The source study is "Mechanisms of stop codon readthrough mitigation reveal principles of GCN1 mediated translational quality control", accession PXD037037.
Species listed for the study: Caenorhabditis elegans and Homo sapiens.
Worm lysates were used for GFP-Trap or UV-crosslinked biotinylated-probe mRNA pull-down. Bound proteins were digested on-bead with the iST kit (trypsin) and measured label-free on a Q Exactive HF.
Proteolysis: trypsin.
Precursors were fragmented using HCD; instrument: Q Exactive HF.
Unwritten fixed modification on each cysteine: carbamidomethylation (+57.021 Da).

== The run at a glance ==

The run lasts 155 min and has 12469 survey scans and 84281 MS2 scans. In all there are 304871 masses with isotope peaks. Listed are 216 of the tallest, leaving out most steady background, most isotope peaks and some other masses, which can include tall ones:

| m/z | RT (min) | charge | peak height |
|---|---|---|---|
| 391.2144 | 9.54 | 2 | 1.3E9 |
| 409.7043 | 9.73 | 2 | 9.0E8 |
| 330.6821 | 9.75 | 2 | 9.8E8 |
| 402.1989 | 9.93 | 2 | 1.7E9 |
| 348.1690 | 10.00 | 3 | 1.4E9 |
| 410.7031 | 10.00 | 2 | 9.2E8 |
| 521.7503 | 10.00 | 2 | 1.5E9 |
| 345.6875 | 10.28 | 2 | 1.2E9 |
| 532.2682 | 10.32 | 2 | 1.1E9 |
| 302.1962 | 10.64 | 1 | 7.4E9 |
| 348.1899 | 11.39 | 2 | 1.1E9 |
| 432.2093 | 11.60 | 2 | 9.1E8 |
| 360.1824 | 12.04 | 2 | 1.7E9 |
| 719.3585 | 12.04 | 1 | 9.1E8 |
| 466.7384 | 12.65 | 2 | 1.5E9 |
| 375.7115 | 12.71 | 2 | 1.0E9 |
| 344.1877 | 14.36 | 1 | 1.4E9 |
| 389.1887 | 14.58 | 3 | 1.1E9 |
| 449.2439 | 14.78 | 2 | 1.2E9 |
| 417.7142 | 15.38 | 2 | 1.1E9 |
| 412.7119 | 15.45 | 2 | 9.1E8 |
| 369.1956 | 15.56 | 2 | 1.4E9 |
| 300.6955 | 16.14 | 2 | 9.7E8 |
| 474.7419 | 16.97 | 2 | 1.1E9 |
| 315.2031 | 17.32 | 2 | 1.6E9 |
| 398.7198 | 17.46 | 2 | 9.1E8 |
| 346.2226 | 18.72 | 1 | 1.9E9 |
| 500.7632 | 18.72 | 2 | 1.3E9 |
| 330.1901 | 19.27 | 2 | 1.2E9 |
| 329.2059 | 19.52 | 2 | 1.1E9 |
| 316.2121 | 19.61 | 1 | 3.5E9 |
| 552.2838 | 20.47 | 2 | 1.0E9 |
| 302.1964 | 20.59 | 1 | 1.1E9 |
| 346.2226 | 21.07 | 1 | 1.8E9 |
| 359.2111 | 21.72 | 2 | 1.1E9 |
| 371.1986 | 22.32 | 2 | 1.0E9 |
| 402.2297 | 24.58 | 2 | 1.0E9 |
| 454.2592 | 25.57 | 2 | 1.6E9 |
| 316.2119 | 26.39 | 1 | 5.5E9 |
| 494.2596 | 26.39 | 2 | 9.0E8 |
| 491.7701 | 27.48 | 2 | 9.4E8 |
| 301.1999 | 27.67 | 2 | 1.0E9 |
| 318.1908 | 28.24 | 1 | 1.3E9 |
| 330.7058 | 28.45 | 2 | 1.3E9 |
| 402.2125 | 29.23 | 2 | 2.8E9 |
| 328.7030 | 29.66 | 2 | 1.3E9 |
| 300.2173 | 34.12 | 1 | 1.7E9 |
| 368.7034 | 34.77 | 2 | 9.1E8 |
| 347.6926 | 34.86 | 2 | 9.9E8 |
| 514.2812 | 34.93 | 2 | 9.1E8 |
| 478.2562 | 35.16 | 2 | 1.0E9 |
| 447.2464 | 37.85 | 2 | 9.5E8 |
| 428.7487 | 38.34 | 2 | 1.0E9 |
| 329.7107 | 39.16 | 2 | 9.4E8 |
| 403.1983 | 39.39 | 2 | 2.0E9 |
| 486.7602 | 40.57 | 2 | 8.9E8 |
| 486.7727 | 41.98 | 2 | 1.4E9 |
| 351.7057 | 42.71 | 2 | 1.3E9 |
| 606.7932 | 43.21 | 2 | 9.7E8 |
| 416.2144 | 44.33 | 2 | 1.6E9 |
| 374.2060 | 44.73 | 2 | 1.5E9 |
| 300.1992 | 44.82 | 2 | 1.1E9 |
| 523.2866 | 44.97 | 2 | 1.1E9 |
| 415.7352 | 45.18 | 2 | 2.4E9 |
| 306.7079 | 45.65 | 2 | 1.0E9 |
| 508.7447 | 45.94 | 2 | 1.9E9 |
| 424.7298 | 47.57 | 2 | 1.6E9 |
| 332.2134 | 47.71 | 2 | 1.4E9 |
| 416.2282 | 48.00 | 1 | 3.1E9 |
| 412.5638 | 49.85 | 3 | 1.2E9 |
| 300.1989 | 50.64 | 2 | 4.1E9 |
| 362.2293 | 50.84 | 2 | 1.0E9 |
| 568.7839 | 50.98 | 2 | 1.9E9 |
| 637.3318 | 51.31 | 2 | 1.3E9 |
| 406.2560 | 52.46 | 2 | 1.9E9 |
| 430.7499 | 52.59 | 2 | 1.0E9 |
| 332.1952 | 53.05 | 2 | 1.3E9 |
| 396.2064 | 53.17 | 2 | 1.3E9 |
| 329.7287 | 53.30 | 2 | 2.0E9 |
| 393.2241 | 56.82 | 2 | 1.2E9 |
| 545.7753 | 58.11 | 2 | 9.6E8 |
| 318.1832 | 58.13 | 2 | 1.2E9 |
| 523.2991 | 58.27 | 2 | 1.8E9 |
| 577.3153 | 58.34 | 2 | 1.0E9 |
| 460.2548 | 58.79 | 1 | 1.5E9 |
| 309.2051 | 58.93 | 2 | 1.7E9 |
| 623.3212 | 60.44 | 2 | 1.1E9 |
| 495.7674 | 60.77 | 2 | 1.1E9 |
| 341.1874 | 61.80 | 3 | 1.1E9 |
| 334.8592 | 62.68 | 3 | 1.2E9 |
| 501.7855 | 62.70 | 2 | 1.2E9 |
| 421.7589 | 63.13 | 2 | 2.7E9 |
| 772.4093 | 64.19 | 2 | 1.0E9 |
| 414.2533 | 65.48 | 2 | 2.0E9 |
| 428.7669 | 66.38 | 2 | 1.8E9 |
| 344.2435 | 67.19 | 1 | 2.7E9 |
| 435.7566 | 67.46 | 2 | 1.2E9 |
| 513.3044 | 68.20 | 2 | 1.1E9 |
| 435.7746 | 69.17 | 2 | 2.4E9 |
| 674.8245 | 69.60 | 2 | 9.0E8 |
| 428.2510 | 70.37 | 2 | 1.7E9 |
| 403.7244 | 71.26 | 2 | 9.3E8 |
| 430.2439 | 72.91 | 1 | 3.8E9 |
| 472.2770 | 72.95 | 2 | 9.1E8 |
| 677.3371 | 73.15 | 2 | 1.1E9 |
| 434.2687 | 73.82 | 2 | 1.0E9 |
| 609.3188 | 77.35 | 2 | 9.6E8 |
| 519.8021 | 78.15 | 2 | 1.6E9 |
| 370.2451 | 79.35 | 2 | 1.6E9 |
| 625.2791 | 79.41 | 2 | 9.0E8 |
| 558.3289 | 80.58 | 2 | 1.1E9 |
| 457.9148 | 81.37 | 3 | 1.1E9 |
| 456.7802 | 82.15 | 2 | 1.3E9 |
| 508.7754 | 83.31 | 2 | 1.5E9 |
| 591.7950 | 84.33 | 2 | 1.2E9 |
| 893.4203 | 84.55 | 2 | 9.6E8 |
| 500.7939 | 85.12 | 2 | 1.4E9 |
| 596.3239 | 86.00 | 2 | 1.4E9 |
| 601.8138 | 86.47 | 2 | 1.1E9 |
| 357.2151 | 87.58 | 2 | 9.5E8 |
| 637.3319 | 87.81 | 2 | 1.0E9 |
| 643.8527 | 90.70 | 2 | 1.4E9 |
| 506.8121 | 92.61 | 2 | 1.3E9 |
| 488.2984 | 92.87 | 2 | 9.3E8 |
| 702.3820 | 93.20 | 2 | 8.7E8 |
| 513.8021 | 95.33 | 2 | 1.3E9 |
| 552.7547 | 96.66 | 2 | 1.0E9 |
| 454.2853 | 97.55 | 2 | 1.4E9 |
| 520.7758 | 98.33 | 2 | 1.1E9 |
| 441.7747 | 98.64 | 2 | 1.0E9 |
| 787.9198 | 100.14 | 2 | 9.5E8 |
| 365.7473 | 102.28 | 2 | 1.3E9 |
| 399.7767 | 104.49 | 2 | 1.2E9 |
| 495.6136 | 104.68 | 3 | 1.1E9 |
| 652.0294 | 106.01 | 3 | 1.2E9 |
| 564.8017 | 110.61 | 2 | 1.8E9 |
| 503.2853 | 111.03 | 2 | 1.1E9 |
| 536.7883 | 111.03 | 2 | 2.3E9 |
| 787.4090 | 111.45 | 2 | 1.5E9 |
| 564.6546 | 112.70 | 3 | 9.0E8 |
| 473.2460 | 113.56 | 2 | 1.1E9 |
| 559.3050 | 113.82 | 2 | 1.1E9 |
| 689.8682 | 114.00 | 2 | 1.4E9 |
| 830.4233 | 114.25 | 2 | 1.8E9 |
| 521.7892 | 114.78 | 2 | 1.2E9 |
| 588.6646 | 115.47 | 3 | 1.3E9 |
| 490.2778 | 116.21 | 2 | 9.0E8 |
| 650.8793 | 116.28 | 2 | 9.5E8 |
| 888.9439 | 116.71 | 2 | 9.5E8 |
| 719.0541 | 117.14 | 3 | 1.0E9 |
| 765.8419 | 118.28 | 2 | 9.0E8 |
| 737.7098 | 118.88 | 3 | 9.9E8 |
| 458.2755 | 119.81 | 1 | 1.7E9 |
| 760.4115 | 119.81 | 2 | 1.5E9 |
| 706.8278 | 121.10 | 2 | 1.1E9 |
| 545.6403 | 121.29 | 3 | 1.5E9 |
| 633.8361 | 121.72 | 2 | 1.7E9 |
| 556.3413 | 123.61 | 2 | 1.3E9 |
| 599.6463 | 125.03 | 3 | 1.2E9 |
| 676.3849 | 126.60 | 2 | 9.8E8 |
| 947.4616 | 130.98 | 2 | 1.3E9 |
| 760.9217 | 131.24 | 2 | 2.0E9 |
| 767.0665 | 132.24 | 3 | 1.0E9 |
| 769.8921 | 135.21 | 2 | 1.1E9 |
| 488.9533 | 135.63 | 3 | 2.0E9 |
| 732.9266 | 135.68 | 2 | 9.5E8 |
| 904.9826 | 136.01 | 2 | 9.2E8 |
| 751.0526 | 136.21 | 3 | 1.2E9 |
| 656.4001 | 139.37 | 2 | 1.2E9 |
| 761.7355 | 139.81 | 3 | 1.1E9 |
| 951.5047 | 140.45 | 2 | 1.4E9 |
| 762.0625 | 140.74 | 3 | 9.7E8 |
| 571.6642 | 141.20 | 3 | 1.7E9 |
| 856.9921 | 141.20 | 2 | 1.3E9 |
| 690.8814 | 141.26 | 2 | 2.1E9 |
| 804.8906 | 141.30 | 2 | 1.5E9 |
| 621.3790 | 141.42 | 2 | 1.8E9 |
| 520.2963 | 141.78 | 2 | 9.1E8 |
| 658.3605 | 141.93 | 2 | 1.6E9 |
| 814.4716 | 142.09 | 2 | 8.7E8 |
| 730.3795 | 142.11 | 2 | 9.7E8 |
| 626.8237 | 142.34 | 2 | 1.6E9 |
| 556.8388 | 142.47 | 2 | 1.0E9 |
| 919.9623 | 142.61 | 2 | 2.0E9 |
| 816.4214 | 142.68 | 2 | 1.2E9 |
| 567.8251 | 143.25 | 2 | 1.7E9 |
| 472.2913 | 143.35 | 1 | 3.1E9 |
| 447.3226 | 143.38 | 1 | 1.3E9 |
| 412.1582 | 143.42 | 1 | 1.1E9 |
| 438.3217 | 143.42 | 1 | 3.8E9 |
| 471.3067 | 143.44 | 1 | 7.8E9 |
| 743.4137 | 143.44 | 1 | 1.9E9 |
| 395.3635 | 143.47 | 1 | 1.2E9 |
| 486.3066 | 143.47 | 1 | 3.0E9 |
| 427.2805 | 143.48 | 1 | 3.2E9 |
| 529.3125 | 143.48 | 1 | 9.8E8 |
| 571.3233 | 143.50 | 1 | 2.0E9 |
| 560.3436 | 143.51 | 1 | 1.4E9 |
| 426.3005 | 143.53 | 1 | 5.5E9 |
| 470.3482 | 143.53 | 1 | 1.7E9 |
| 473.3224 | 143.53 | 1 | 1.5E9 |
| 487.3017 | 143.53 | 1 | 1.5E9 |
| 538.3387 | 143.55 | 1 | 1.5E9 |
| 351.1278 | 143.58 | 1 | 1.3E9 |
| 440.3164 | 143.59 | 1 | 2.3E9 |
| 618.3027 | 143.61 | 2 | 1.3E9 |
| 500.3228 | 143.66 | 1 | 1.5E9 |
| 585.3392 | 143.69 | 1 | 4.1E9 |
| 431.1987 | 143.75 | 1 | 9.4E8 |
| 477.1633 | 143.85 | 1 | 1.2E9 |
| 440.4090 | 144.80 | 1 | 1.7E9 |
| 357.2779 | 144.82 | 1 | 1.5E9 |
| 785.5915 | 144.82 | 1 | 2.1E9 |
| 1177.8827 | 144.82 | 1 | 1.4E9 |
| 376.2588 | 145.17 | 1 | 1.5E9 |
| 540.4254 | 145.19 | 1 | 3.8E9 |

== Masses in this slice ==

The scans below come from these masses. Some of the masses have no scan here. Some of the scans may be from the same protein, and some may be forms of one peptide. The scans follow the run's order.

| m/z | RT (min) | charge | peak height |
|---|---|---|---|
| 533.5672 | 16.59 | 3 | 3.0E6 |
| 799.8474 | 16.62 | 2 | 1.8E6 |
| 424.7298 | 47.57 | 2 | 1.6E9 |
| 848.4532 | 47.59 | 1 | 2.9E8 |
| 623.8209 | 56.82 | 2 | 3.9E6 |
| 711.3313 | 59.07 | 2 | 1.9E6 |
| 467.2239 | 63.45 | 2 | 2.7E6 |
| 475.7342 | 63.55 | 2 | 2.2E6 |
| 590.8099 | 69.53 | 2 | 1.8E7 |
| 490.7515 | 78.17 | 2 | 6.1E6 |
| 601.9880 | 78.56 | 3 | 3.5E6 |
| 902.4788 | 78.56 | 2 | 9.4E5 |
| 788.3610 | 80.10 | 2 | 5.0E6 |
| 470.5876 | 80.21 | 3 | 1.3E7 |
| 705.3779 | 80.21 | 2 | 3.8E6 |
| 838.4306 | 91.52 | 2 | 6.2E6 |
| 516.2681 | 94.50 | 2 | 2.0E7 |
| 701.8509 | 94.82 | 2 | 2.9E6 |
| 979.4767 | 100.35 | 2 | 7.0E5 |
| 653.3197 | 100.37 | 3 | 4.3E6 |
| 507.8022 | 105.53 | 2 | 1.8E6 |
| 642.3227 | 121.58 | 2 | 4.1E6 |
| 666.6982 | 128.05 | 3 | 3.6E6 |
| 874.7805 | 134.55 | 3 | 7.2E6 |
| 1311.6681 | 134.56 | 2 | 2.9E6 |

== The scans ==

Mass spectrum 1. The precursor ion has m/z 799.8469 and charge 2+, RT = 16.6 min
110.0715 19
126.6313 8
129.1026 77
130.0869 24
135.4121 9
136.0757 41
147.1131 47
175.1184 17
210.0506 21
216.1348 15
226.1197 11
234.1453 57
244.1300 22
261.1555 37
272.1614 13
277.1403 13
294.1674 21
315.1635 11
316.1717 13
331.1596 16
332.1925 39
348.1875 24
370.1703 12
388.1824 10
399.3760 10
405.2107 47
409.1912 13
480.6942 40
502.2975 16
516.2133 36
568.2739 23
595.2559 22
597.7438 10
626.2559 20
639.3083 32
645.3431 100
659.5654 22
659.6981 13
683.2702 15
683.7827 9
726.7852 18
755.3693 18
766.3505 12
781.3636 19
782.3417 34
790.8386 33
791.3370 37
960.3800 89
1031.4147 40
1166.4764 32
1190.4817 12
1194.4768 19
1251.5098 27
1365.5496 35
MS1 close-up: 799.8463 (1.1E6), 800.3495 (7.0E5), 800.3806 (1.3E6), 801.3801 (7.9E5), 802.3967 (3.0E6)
Candidates:
  HRDGESYDAYGNSK (99%)
Protein: SXP/RAL-2 family protein Ani s 5-like cation-binding domain-containing protein (srlf-7, Q18577)
Peaks accounted for: immonium H = 110.07, y1-H2O = 129.10, y1-NH3 = 130.09, immonium Y = 136.08, y1 = 147.11, y2-H2O = 216.13, y2 = 234.15, b2-NH3 = 277.14, b2 = 294.17, y3-NH3 = 331.16, y3 = 348.19, y4-NH3 = 388.18, y4 = 405.21, b3 = 409.19, b8^2+ = 480.69, b9^2+ = 516.21, y5 = 568.27, b5 = 595.26, b10^2+ = 597.74, b11^2+ = 626.26, y6 = 639.31, b12^2+ = 683.27, b13^2+ = 726.79, precursor-H2O^2+ = 790.84, precursor-NH3^2+ = 791.34, b8 = 960.38, b9 = 1031.41, y11 = 1190.48, b10 = 1194.48, b11 = 1251.51, b12 = 1365.55

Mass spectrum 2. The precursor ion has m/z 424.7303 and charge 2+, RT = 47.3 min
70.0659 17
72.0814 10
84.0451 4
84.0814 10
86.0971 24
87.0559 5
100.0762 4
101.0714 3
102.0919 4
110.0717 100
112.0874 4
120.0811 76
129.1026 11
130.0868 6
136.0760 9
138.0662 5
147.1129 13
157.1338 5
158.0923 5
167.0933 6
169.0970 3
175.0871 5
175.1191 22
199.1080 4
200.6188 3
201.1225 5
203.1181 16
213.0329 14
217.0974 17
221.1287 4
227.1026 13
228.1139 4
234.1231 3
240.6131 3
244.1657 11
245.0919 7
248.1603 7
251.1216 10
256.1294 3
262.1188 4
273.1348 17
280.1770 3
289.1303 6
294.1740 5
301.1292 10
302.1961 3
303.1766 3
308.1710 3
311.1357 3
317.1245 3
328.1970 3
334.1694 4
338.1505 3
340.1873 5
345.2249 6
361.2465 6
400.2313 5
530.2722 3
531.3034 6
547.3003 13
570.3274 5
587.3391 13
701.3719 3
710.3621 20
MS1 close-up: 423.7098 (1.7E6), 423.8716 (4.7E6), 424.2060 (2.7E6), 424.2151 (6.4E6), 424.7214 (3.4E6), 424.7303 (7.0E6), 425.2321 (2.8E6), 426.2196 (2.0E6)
Candidates:
  FNPELTK (95%)
Protein: SXP/RAL-2 family protein Ani s 5-like cation-binding domain-containing protein (srlf-7, Q18577)
Peaks accounted for: immonium P = 70.07, immonium E-H2O = 84.05, immonium K-NH3 = 84.08, immonium L/I = 86.10, immonium N = 87.06, immonium F = 120.08, y1-H2O = 129.10, y1-NH3 = 130.09, y1 = 147.11, a2 = 234.12, b2-NH3 = 245.09, y2 = 248.16, b2 = 262.12, y5^2+ = 294.17, int(PEL) = 340.19, y3 = 361.25, y5 = 587.34

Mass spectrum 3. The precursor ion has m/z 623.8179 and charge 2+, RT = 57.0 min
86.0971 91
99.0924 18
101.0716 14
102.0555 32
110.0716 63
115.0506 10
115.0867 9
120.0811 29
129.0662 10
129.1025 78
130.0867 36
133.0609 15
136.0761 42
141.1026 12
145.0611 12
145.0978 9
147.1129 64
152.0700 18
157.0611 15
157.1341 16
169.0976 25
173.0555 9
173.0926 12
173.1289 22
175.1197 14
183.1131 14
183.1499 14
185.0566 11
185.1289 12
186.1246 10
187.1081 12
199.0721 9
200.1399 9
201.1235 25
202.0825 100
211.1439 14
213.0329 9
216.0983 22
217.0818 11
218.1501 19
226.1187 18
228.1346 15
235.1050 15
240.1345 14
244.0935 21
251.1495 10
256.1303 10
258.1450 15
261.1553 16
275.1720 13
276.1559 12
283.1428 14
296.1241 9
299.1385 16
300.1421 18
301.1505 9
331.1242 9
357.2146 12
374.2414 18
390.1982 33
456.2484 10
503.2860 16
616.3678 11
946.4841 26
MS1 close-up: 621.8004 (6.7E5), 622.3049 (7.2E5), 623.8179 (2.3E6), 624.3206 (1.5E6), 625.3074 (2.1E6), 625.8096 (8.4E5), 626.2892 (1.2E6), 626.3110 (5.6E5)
Candidates:
  SNVSENLINEK (99%)
Protein: Transmembrane protein 135 homolog (tmem-135, Q95QD1)
Peaks accounted for: immonium L/I = 86.10, immonium E = 102.06, y1-H2O = 129.10, y1-NH3 = 130.09, y1 = 147.11, b2-NH3 = 185.06, b2 = 202.08, y2-H2O = 258.15, y2 = 276.16, b3-H2O = 283.14, b3 = 301.15, int(SEN) = 331.12, y3 = 390.20, y4 = 503.29, y5 = 616.37, y8 = 946.48

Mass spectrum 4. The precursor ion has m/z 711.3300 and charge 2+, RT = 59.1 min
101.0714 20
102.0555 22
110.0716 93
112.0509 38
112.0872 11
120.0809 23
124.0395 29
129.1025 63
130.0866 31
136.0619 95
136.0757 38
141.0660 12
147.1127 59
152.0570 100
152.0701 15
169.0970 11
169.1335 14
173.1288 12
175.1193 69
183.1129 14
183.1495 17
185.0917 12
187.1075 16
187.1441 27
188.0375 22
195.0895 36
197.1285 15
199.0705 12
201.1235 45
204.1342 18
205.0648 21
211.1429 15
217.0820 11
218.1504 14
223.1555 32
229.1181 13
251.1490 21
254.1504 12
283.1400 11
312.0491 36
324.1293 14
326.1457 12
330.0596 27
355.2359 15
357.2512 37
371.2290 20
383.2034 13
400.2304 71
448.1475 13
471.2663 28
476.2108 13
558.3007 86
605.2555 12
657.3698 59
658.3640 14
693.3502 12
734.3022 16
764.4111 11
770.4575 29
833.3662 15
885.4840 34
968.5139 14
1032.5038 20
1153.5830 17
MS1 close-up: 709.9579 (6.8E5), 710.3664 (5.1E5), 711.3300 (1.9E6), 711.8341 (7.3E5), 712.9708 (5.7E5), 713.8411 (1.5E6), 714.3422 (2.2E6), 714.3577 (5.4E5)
Candidates:
  GM[+15.9949]GGAM[+15.9949]DLVSAPGAR (99%)
Protein: Probable succinyl-CoA:3-ketoacid coenzyme A transferase, mitochondrial (C05C10.3, Q09450)
Peaks accounted for: immonium R-NH3 = 112.09, b2-CH4SO = 141.07, y1 = 175.12, b2 = 205.06, b5-CH4SO = 326.15, int(LVSA) = 371.23, y4-NH3 = 383.20, y4 = 400.23, y5 = 471.27, y6 = 558.30, y7 = 657.37, y8 = 770.46, y9 = 885.48, y10-CH4SO = 968.51, y10 = 1032.50

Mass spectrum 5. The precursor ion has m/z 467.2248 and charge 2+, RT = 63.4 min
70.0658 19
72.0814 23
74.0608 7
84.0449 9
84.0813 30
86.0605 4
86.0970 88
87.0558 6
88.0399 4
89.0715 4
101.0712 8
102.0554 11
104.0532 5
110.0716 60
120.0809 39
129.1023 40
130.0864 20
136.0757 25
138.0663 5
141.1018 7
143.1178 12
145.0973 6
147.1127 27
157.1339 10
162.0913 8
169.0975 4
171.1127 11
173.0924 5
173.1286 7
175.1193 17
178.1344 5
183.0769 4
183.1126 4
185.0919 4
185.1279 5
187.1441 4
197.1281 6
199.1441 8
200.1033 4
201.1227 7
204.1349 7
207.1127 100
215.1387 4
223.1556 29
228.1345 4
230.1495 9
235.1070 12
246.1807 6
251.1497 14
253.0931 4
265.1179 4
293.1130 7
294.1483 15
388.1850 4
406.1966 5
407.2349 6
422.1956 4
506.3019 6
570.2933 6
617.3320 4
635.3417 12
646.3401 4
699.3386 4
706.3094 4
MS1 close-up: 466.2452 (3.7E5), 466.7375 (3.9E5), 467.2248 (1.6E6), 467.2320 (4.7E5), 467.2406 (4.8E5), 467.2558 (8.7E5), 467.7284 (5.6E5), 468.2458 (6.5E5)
Candidates:
  SFEYLM[+15.9949]K (99%)
Protein: S5 DRBM domain-containing protein (sel-1, G5EFG0)
Peaks accounted for: immonium E-H2O = 84.04, immonium K-NH3 = 84.08, immonium L/I = 86.10, immonium E = 102.06, immonium M = 104.05, immonium F = 120.08, y1-H2O = 129.10, y1-NH3 = 130.09, immonium Y = 136.08, y1 = 147.11, a2 = 207.11, y2-CH4SO = 230.15, b2 = 235.11, int(EY-CO) = 265.12, int(EY) = 293.11, y2 = 294.15, int(EYL-H2O) = 388.19, int(EYL) = 406.20, y3 = 407.23, y4 = 570.29, y5-CH4SO = 635.34, y5 = 699.34

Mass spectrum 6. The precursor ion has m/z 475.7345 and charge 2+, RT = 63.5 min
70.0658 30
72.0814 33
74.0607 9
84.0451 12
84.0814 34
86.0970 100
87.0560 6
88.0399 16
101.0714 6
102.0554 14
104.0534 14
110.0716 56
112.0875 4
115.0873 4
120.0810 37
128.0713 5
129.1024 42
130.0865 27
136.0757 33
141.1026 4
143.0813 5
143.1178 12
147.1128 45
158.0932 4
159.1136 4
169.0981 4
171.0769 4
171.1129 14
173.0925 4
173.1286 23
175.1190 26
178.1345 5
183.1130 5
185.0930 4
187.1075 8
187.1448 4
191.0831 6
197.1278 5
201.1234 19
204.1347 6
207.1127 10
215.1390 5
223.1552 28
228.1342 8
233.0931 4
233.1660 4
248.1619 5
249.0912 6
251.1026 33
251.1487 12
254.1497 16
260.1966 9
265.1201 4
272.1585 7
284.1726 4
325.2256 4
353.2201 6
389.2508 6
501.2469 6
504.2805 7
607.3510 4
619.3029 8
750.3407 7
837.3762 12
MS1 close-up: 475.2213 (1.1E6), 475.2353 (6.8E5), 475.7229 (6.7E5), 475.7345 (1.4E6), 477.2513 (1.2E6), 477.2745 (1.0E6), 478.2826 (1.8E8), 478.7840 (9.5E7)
Candidates:
  LSMDDTIR (99%)
Protein: SEA domain-containing protein (CELE_Y48G1BR.1, Q9N3P6)
Peaks accounted for: immonium T = 74.06, immonium L/I = 86.10, immonium D = 88.04, immonium M = 104.05, immonium R-NH3 = 112.09, y1-NH3 = 158.09, a2 = 173.13, y1 = 175.12, b2-H2O = 183.11, b2 = 201.12, y3 = 389.25, y4 = 504.28, y5 = 619.30, y6 = 750.34, y7 = 837.38

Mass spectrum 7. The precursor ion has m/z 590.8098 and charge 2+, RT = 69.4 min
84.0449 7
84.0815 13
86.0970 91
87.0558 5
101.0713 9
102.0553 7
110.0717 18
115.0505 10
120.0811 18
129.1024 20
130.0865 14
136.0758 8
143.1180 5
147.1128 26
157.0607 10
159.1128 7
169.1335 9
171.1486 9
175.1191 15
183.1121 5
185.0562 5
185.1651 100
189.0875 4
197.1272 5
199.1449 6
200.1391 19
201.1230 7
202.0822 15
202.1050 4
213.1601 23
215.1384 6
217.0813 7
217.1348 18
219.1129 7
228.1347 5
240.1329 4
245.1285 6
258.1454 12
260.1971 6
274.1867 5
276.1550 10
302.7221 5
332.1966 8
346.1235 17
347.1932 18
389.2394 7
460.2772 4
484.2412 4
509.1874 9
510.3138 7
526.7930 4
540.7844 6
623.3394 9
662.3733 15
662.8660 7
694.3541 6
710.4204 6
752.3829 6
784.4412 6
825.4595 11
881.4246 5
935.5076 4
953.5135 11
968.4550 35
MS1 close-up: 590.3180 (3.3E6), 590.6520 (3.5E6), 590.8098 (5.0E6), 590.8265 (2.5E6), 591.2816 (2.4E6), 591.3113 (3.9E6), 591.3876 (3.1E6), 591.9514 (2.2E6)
Candidates:
  VISEEYLAEK (99%)
Protein: S5 DRBM domain-containing protein (sel-1, G5EFG0)
Peaks accounted for: immonium E-H2O = 84.04, immonium K-NH3 = 84.08, immonium L/I = 86.10, immonium E = 102.06, y1-H2O = 129.10, y1-NH3 = 130.09, immonium Y = 136.08, y1 = 147.11, int(IS-H2O) = 183.11, a2 = 185.17, int(SE-CO) = 189.09, int(IS) = 201.12, b2 = 213.16, int(SE) = 217.08, y2-H2O = 258.15, y2 = 276.16, int(SEE) = 346.12, y3 = 347.19, y4 = 460.28, int(SEEY) = 509.19, y5 = 623.34, y6 = 752.38, y7 = 881.42, y8 = 968.46

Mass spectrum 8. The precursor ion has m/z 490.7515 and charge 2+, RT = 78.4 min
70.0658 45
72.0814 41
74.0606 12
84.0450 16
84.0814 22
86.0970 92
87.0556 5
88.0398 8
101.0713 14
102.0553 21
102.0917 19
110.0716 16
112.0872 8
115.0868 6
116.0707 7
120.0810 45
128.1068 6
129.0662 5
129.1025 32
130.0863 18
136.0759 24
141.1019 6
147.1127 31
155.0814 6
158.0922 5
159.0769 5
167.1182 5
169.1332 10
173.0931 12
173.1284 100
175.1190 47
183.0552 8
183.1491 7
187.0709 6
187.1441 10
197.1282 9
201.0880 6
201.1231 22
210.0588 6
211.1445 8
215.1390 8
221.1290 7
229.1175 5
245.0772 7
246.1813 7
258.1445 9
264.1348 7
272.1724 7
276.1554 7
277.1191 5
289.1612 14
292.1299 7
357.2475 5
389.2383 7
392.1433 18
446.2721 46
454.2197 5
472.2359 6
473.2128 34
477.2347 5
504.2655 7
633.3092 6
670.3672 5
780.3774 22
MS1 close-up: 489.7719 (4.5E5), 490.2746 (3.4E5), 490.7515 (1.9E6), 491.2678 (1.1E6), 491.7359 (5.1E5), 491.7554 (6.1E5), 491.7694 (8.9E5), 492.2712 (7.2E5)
Candidates:
  TVFEDLEK (99%)
Protein: S5 DRBM domain-containing protein (sel-1, G5EFG0)
Peaks accounted for: immonium V = 72.08, a1 = 74.06, immonium E-H2O = 84.05, immonium K-NH3 = 84.08, immonium L/I = 86.10, immonium D = 88.04, immonium E = 102.06, immonium F = 120.08, y1-H2O = 129.10, y1-NH3 = 130.09, y1 = 147.11, a2 = 173.13, b2 = 201.12, int(DL) = 229.12, int(ED) = 245.08, y2-H2O = 258.14, y2 = 276.16, int(FE) = 277.12, y3 = 389.24, int(FED) = 392.14, b4 = 477.23, y4 = 504.27, y5 = 633.31, y6 = 780.38

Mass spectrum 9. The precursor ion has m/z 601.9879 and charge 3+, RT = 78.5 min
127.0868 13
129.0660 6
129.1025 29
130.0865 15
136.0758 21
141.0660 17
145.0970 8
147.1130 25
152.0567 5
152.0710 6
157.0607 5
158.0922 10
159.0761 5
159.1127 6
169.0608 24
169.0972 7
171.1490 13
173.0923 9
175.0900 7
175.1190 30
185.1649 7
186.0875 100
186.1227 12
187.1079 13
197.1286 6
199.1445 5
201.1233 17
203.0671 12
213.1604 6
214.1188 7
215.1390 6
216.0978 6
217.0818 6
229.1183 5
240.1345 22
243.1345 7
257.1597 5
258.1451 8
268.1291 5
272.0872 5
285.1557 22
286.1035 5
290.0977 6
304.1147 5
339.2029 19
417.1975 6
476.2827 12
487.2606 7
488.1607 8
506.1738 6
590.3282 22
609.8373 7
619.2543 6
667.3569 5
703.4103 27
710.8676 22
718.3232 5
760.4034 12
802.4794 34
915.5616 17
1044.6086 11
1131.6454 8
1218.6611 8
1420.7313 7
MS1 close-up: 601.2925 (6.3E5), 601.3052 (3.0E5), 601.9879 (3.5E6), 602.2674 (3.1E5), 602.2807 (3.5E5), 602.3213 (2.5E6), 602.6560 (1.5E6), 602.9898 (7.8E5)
Candidates:
  ANVVSDSSEIVLNGGSKK (99%)
Protein: V-type proton ATPase 116 kDa subunit a 2 (vha-5, G5EEK9)
Peaks accounted for: y1-H2O = 129.10, y1-NH3 = 130.09, y1 = 147.11, a2 = 158.09, int(VS-CO) = 159.11, b2-NH3 = 169.06, int(VS-H2O) = 169.10, int(VV-CO) = 171.15, int(IV-CO) = 185.16, b2 = 186.09, int(NV-CO) = 186.12, int(VS) = 187.11, int(VV) = 199.14, int(SD) = 203.07, int(IV) = 213.16, int(NV) = 214.12, int(EI-CO) = 215.14, int(SE) = 217.08, int(EI) = 243.13, a3 = 257.16, b3-NH3 = 268.13, int(SDS-H2O) = 272.09, b3 = 285.16, int(SSE-H2O) = 286.10, int(SDS) = 290.10, int(SSE) = 304.11, int(SSEI) = 417.20, y5 = 476.28, y6 = 590.33, y12^2+ = 609.84, y13^2+ = 667.36, y7 = 703.41, y14^2+ = 710.87, y15^2+ = 760.40, y8 = 802.48, y9 = 915.56, y10 = 1044.61, y11 = 1131.65, y12 = 1218.66, y14 = 1420.73

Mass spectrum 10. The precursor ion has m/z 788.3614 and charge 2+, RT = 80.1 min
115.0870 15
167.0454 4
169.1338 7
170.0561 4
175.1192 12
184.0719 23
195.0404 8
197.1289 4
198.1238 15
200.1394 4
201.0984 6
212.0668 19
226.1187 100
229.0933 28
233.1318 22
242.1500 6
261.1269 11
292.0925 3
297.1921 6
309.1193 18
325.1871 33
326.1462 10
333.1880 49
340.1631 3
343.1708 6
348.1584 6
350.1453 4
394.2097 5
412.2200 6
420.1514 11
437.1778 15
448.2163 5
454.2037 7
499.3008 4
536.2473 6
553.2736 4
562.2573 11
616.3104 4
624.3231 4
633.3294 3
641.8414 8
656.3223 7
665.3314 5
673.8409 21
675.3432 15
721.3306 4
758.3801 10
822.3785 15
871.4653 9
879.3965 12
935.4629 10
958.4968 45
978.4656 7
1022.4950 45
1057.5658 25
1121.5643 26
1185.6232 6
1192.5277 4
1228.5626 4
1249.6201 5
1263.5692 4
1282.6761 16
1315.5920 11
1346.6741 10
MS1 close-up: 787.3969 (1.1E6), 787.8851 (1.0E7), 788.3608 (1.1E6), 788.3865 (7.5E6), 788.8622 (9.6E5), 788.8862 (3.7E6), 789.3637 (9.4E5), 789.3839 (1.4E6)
Candidates:
  M[+15.9949]ISSYVGENGEFAR (90%)
Protein: Probable succinyl-CoA:3-ketoacid coenzyme A transferase, mitochondrial (C05C10.3, Q09450)
Peaks accounted for: y1 = 175.12, b2-CH4SO = 197.13, a2 = 233.13, b2 = 261.13, b3 = 348.16, y5-NH3 = 562.26, b6-CH4SO = 633.33, y7 = 822.38, y8 = 879.40, y9 = 978.47, y11 = 1228.56, y12 = 1315.59
Probably mixed in: NNPQVSLM[+15.9949]LNDGTR (2+, m/z 787.88): b2 = 229.09, b3 = 326.15, y3 = 333.19, y4 = 448.22, b4 = 454.20, b5 = 553.27, y6 = 675.34, y8 = 935.46, y9 = 1022.50, y10 = 1121.56, y11 = 1249.62, y12 = 1346.67

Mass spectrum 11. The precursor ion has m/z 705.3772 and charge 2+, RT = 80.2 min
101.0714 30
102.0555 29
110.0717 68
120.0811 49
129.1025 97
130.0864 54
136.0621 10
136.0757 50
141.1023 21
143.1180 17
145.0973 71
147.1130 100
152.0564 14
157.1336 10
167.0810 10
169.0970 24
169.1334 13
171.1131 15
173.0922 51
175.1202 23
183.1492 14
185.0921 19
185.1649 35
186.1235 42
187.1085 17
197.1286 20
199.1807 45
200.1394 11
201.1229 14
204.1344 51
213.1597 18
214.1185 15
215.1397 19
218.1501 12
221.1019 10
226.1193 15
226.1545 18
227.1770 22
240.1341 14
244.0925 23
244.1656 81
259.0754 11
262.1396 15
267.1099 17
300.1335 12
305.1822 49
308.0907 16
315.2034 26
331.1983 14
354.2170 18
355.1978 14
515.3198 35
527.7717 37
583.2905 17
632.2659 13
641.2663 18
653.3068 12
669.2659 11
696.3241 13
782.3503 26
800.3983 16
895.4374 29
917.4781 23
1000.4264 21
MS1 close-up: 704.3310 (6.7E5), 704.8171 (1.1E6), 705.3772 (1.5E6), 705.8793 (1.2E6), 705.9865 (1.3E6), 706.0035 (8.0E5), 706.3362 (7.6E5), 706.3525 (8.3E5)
Candidates:
  ILEHCELPLTGK (99%)
Protein: Probable succinyl-CoA:3-ketoacid coenzyme A transferase, mitochondrial (C05C10.3, Q09450)
Peaks accounted for: immonium E = 102.06, immonium H = 110.07, y1-H2O = 129.10, y1-NH3 = 130.09, y1 = 147.11, y2-H2O = 186.12, y2-NH3 = 187.11, a2 = 199.18, y2 = 204.13, b2 = 227.18, y3 = 305.18, y5 = 515.32, y9^2+ = 527.77, y10-H2O^2+ = 583.29, b5 = 653.31, b6 = 782.35, b7 = 895.44, y8 = 917.48

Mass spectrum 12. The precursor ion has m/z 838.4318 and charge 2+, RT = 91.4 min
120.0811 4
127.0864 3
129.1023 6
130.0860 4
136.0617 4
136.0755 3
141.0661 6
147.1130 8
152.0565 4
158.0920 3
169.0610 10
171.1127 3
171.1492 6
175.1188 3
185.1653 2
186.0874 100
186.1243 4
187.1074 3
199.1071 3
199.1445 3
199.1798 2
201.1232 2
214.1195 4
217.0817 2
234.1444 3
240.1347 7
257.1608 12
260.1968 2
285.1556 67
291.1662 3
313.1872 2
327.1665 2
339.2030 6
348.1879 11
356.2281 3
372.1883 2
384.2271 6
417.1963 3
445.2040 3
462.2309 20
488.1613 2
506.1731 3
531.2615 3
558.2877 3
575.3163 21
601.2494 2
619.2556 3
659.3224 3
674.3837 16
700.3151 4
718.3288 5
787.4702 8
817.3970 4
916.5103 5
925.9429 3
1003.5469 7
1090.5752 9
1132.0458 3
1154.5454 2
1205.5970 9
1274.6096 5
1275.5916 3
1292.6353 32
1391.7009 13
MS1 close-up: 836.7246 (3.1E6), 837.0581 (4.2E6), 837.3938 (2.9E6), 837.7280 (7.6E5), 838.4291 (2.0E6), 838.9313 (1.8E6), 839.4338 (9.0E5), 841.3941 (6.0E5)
Against scan 9, the neutral mass is about 128.09 Da lighter. Shared peaks include scan 9's b2, b3 and y1. Shifted by that mass: that scan's y5 to 348.19 (y4 here), y6 to 462.23 (y5 here), y7 to 575.32 (y6 here), y8 to 674.38 (y7 here), y9 to 787.47 (y8 here).
Candidates:
  ANVVSDSSEIVLNGGSK (99%)
Protein: V-type proton ATPase 116 kDa subunit a 2 (vha-5, G5EEK9)
Peaks accounted for: y1-H2O = 129.10, y1-NH3 = 130.09, y1 = 147.11, a2 = 158.09, b2-NH3 = 169.06, int(VV-CO) = 171.15, b2 = 186.09, int(NV-CO) = 186.12, int(VS) = 187.11, int(VV) = 199.14, int(NV) = 214.12, int(SE) = 217.08, y2 = 234.14, a3 = 257.16, b3 = 285.16, y3 = 291.17, int(NVV) = 313.19, y4 = 348.19, a4 = 356.23, b4 = 384.23, int(SSEI) = 417.20, y5-NH3 = 445.20, y5 = 462.23, y6-NH3 = 558.29, y6 = 575.32, y7 = 674.38, y8 = 787.47, y9 = 916.51, y10 = 1003.55, y11 = 1090.58, y12 = 1205.60, y13 = 1292.64, y14 = 1391.70

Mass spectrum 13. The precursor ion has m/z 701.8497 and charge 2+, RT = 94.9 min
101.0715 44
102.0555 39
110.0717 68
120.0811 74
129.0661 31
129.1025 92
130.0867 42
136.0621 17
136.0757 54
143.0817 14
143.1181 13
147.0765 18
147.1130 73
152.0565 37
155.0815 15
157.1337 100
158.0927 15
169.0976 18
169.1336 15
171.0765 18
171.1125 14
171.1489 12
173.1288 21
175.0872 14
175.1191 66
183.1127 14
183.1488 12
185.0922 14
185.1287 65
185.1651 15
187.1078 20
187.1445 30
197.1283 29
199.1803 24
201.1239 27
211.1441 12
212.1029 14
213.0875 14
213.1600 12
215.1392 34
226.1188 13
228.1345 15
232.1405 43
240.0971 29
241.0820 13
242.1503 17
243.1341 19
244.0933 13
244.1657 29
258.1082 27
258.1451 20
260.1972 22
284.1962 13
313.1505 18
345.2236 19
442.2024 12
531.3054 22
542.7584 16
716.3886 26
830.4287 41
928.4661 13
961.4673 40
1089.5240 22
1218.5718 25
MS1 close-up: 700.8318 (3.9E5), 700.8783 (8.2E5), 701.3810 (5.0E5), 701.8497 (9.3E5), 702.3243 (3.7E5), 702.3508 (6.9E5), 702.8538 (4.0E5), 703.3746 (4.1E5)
Candidates:
  AIEQMNGQWLGR (99%)
Protein: Cytotoxic granule-associated RNA binding protein tiar-1 (tiar-1, Q95QV8)
Peaks accounted for: immonium Q = 101.07, immonium E = 102.06, a2 = 157.13, y1-NH3 = 158.09, y1 = 175.12, b2 = 185.13, y2 = 232.14, y3 = 345.22, y4 = 531.31, y6 = 716.39, y7 = 830.43, y8 = 961.47, y9 = 1089.52, y10 = 1218.57

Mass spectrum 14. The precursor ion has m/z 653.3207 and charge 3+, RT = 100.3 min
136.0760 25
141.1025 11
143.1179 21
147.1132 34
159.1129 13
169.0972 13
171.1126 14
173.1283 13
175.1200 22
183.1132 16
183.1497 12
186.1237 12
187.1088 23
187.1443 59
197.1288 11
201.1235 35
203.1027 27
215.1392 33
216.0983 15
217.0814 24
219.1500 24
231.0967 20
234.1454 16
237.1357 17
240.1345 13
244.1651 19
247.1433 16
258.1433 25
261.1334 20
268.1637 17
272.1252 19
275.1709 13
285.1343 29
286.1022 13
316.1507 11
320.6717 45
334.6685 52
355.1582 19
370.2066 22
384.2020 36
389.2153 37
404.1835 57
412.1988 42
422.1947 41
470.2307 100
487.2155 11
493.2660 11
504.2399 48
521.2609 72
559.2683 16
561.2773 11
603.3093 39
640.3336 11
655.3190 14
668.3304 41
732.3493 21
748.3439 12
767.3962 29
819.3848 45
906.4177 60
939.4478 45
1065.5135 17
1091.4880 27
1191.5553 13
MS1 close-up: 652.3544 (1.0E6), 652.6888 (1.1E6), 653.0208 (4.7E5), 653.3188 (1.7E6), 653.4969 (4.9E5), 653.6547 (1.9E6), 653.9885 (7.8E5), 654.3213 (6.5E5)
Candidates:
  HFHVFVGDLSSEVDNQK (99%)
Protein: Cytotoxic granule-associated RNA binding protein tiar-1 (tiar-1, Q95QV8)
Peaks accounted for: y1 = 147.11, int(LS-CO) = 173.13, int(LS-H2O) = 183.11, int(LS) = 201.12, int(SE) = 217.08, int(VF-CO) = 219.15, int(HV) = 237.14, int(VF) = 247.14, y2-NH3 = 258.14, b4^2+ = 261.13, int(VGD) = 272.13, y2 = 275.17, b2 = 285.13, int(DLS) = 316.15, b5^2+ = 334.67, b6^2+ = 384.20, y3 = 389.22, b3-H2O = 404.18, b3 = 422.19, b8^2+ = 470.23, y4-NH3 = 487.22, a4 = 493.27, y4 = 504.24, b4 = 521.26, b10-H2O^2+ = 561.28, y5 = 603.31, a5 = 640.33, b5 = 668.33, y6 = 732.35, b6 = 767.40, y7 = 819.38, y8 = 906.42, b8 = 939.45, y11 = 1191.56

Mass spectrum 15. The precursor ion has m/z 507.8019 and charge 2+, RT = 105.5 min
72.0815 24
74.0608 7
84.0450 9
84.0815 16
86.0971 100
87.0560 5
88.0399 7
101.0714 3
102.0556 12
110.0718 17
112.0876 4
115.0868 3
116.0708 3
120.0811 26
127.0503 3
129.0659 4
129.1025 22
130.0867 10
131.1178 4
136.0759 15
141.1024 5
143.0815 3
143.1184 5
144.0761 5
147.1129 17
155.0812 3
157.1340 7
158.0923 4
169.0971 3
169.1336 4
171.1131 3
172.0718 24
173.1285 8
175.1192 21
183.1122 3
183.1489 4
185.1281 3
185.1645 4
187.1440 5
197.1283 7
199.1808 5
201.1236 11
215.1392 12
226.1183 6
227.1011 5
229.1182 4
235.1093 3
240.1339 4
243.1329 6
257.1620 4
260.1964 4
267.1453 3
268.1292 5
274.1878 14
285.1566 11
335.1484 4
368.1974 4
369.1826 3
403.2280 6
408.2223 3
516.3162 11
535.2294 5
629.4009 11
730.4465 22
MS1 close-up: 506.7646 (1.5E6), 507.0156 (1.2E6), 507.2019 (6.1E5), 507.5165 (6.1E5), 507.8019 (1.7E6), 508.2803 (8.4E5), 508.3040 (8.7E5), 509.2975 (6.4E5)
Candidates:
  NGLTLIEVR (99%)
Protein: Probable succinyl-CoA:3-ketoacid coenzyme A transferase, mitochondrial (C05C10.3, Q09450)
Peaks accounted for: immonium V = 72.08, immonium T = 74.06, immonium E-H2O = 84.05, immonium L/I = 86.10, a1 = 87.06, immonium E = 102.06, immonium R-NH3 = 112.09, int(GL-CO) = 143.12, a2 = 144.08, y1-NH3 = 158.09, int(GL) = 171.11, b2 = 172.07, y1 = 175.12, int(LT-CO) = 187.14, int(LT-H2O) = 197.13, int(EV-CO) = 201.12, int(LT) = 215.14, int(EV) = 229.12, int(IE) = 243.13, a3 = 257.16, b3-H2O = 267.15, b3-NH3 = 268.13, y2 = 274.19, b3 = 285.16, b4-H2O = 368.20, y3 = 403.23, y4 = 516.32, y5 = 629.40, y6 = 730.45

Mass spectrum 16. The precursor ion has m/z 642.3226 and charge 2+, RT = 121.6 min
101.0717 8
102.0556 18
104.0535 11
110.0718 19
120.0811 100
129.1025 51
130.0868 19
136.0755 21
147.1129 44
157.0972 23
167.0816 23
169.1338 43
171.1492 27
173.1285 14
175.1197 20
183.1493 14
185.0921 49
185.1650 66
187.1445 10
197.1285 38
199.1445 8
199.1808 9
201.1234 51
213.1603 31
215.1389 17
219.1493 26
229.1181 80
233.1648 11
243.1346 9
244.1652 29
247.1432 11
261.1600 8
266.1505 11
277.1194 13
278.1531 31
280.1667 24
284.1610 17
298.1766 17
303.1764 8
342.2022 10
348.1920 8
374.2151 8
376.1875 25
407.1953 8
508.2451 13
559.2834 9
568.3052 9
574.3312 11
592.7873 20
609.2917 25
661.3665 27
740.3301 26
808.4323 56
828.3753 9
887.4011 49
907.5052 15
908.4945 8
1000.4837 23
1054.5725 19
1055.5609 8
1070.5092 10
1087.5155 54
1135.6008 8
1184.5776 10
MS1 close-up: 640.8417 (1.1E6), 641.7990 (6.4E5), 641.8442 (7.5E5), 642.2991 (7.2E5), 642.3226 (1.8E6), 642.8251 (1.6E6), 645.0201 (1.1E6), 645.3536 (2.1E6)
Candidates:
  VPSLFMTTEMK (99%)
Protein: Piwi domain-containing protein (ppw-1, Q86NJ8)
Peaks accounted for: immonium E = 102.06, immonium M = 104.05, immonium F = 120.08, y1-H2O = 129.10, y1-NH3 = 130.09, y1 = 147.11, a2 = 169.13, b2 = 197.13, b3-H2O = 266.15, y2 = 278.15, int(PSL-H2O) = 280.17, b3 = 284.16, int(PSL) = 298.18, int(SLF) = 348.19, y3 = 407.20, y4 = 508.25, y10^2+ = 592.79, y5 = 609.29, y6 = 740.33, y7 = 887.40, y8 = 1000.48, y9 = 1087.52, y10 = 1184.58

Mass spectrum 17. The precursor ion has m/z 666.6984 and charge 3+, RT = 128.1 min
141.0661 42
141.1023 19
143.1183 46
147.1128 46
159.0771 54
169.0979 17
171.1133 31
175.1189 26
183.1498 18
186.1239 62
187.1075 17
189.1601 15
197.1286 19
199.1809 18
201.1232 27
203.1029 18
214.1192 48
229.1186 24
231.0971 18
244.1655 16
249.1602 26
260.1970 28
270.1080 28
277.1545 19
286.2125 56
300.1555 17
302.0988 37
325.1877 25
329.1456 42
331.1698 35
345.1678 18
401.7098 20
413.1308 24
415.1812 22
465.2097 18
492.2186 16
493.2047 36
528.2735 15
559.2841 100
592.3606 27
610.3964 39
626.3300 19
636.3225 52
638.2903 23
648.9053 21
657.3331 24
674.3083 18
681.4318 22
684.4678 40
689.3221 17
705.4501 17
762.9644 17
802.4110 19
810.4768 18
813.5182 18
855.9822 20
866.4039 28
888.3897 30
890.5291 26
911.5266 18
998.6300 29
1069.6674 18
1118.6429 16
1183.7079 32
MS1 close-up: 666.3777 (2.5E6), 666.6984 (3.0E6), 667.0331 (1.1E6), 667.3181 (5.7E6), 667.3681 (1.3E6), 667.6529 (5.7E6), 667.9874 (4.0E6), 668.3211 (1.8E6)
Candidates:
  GTEDADLINAGKEPITLLK (99%)
Protein: Probable succinyl-CoA:3-ketoacid coenzyme A transferase, mitochondrial (C05C10.3, Q09450)
Peaks accounted for: b2-H2O = 141.07, y1 = 147.11, b2 = 159.08, y2 = 260.20, b3-H2O = 270.11, int(ADL) = 300.16, int(DAD) = 302.10, int(DADL) = 415.18, y11^2+ = 592.36, y12^2+ = 648.91, y6 = 684.47, y13^2+ = 705.45, y14^2+ = 762.96, y7 = 813.52, y16^2+ = 855.98, y9 = 998.63, y10 = 1069.67, y11 = 1183.71

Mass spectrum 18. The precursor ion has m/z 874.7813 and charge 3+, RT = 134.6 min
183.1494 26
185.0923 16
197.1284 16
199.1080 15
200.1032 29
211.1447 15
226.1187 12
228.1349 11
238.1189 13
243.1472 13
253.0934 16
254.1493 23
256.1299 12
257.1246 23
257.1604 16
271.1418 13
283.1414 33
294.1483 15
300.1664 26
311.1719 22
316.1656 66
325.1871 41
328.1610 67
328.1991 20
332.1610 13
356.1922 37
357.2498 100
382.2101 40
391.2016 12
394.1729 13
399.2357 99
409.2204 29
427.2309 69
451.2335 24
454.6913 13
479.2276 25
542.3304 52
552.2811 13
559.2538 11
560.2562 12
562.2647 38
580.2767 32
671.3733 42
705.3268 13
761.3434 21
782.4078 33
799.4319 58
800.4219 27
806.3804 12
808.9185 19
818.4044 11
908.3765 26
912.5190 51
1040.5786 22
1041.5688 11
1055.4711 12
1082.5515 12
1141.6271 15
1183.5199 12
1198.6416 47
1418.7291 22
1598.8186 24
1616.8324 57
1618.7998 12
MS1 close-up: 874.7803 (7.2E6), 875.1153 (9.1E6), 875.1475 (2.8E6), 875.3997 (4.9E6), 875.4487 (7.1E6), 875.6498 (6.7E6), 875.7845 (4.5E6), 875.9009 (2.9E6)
Candidates:
  AAGAGVPAFYTPTGYGTQIQEGGAPIK (99%)
Protein: Probable succinyl-CoA:3-ketoacid coenzyme A transferase, mitochondrial (C05C10.3, Q09450)
Peaks accounted for: int(PI-CO) = 183.15, int(VP) = 197.13, int(TP) = 199.11, b3 = 200.10, int(PI) = 211.14, int(GAP) = 226.12, int(AGV) = 228.13, int(PTG-H2O) = 238.12, a4 = 243.15, int(GVP) = 254.15, int(PTG) = 256.13, int(AGAG) = 257.12, b4 = 271.14, int(GGAP) = 283.14, a5 = 300.17, int(PAF) = 316.17, int(AGVP) = 325.19, b5 = 328.16, y3 = 357.25, a6 = 399.24, b6-H2O = 409.22, b6 = 427.23, int(PAFY) = 479.23, y6 = 542.33, int(PAFYT) = 580.28, y7 = 671.37, y8-NH3 = 782.41, y8 = 799.43, y16^2+ = 808.92, y9 = 912.52, y10 = 1040.58, y11 = 1141.63, y12 = 1198.64, y14 = 1418.73, y16-H2O = 1598.82, y16 = 1616.83

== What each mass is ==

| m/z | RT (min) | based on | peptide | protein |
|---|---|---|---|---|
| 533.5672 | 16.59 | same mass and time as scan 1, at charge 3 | HRDGESYDAYGNSK | srlf-7 |
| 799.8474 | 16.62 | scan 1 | HRDGESYDAYGNSK | srlf-7 |
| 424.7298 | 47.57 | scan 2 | FNPELTK | srlf-7 |
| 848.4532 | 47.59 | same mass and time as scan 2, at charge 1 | FNPELTK | srlf-7 |
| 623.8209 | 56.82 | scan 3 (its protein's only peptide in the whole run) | SNVSENLINEK | tmem-135 (rests on one peptide) |
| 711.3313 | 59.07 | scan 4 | GM[+15.9949]GGAM[+15.9949]DLVSAPGAR | C05C10.3 |
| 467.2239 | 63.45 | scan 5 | SFEYLM[+15.9949]K | sel-1 |
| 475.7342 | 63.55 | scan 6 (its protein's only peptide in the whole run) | LSMDDTIR | SEA domain-containing protein (Q9N3P6) (rests on one peptide) |
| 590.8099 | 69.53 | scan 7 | VISEEYLAEK | sel-1 |
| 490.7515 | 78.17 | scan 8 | TVFEDLEK | sel-1 |
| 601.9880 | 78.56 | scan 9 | ANVVSDSSEIVLNGGSKK | vha-5 |
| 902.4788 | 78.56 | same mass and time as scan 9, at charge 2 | ANVVSDSSEIVLNGGSKK | vha-5 |
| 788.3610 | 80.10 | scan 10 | M[+15.9949]ISSYVGENGEFAR | C05C10.3 |
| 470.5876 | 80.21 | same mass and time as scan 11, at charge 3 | ILEHCELPLTGK | C05C10.3 |
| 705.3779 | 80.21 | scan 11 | ILEHCELPLTGK | C05C10.3 |
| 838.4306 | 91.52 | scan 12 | ANVVSDSSEIVLNGGSK | vha-5 |
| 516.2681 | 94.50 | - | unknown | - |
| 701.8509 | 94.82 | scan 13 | AIEQMNGQWLGR | tiar-1 |
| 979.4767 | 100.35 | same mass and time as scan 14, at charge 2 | HFHVFVGDLSSEVDNQK | tiar-1 |
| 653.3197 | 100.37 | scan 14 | HFHVFVGDLSSEVDNQK | tiar-1 |
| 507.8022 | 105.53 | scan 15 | NGLTLIEVR | C05C10.3 |
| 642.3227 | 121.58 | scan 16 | VPSLFMTTEMK | ppw-1 |
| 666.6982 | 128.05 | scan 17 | GTEDADLINAGKEPITLLK | C05C10.3 |
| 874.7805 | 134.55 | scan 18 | AAGAGVPAFYTPTGYGTQIQEGGAPIK | C05C10.3 |
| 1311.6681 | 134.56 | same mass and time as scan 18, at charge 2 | AAGAGVPAFYTPTGYGTQIQEGGAPIK | C05C10.3 |

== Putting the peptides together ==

- Scans 1 and 2: 2 peptides of SXP/RAL-2 family protein Ani s 5-like cation-binding domain-containing protein (srlf-7, Q18577). These scans cover residues 62-68 and 229-242 of its 251 residues.
- Scans 4, 10, 11, 15, 17 and 18: 6 peptides of Probable succinyl-CoA:3-ketoacid coenzyme A transferase, mitochondrial (C05C10.3, Q09450). These scans cover residues 108-121, 144-170, 355-373, 420-434, 450-461 and 480-488 of its 521 residues.
- Scans 5, 7 and 8: 3 peptides of S5 DRBM domain-containing protein (sel-1, G5EFG0). These scans cover residues 75-84, 156-163 and 350-356 of its 685 residues.
- Scans 9 and 12: 2 peptides of V-type proton ATPase 116 kDa subunit a 2 (vha-5, G5EEK9). These scans cover residues 713-730 of its 873 residues.
- Scans 13 and 14: 2 peptides of Cytotoxic granule-associated RNA binding protein tiar-1 (tiar-1, Q95QV8). These scans cover residues 134-150 and 192-203 of its 408 residues.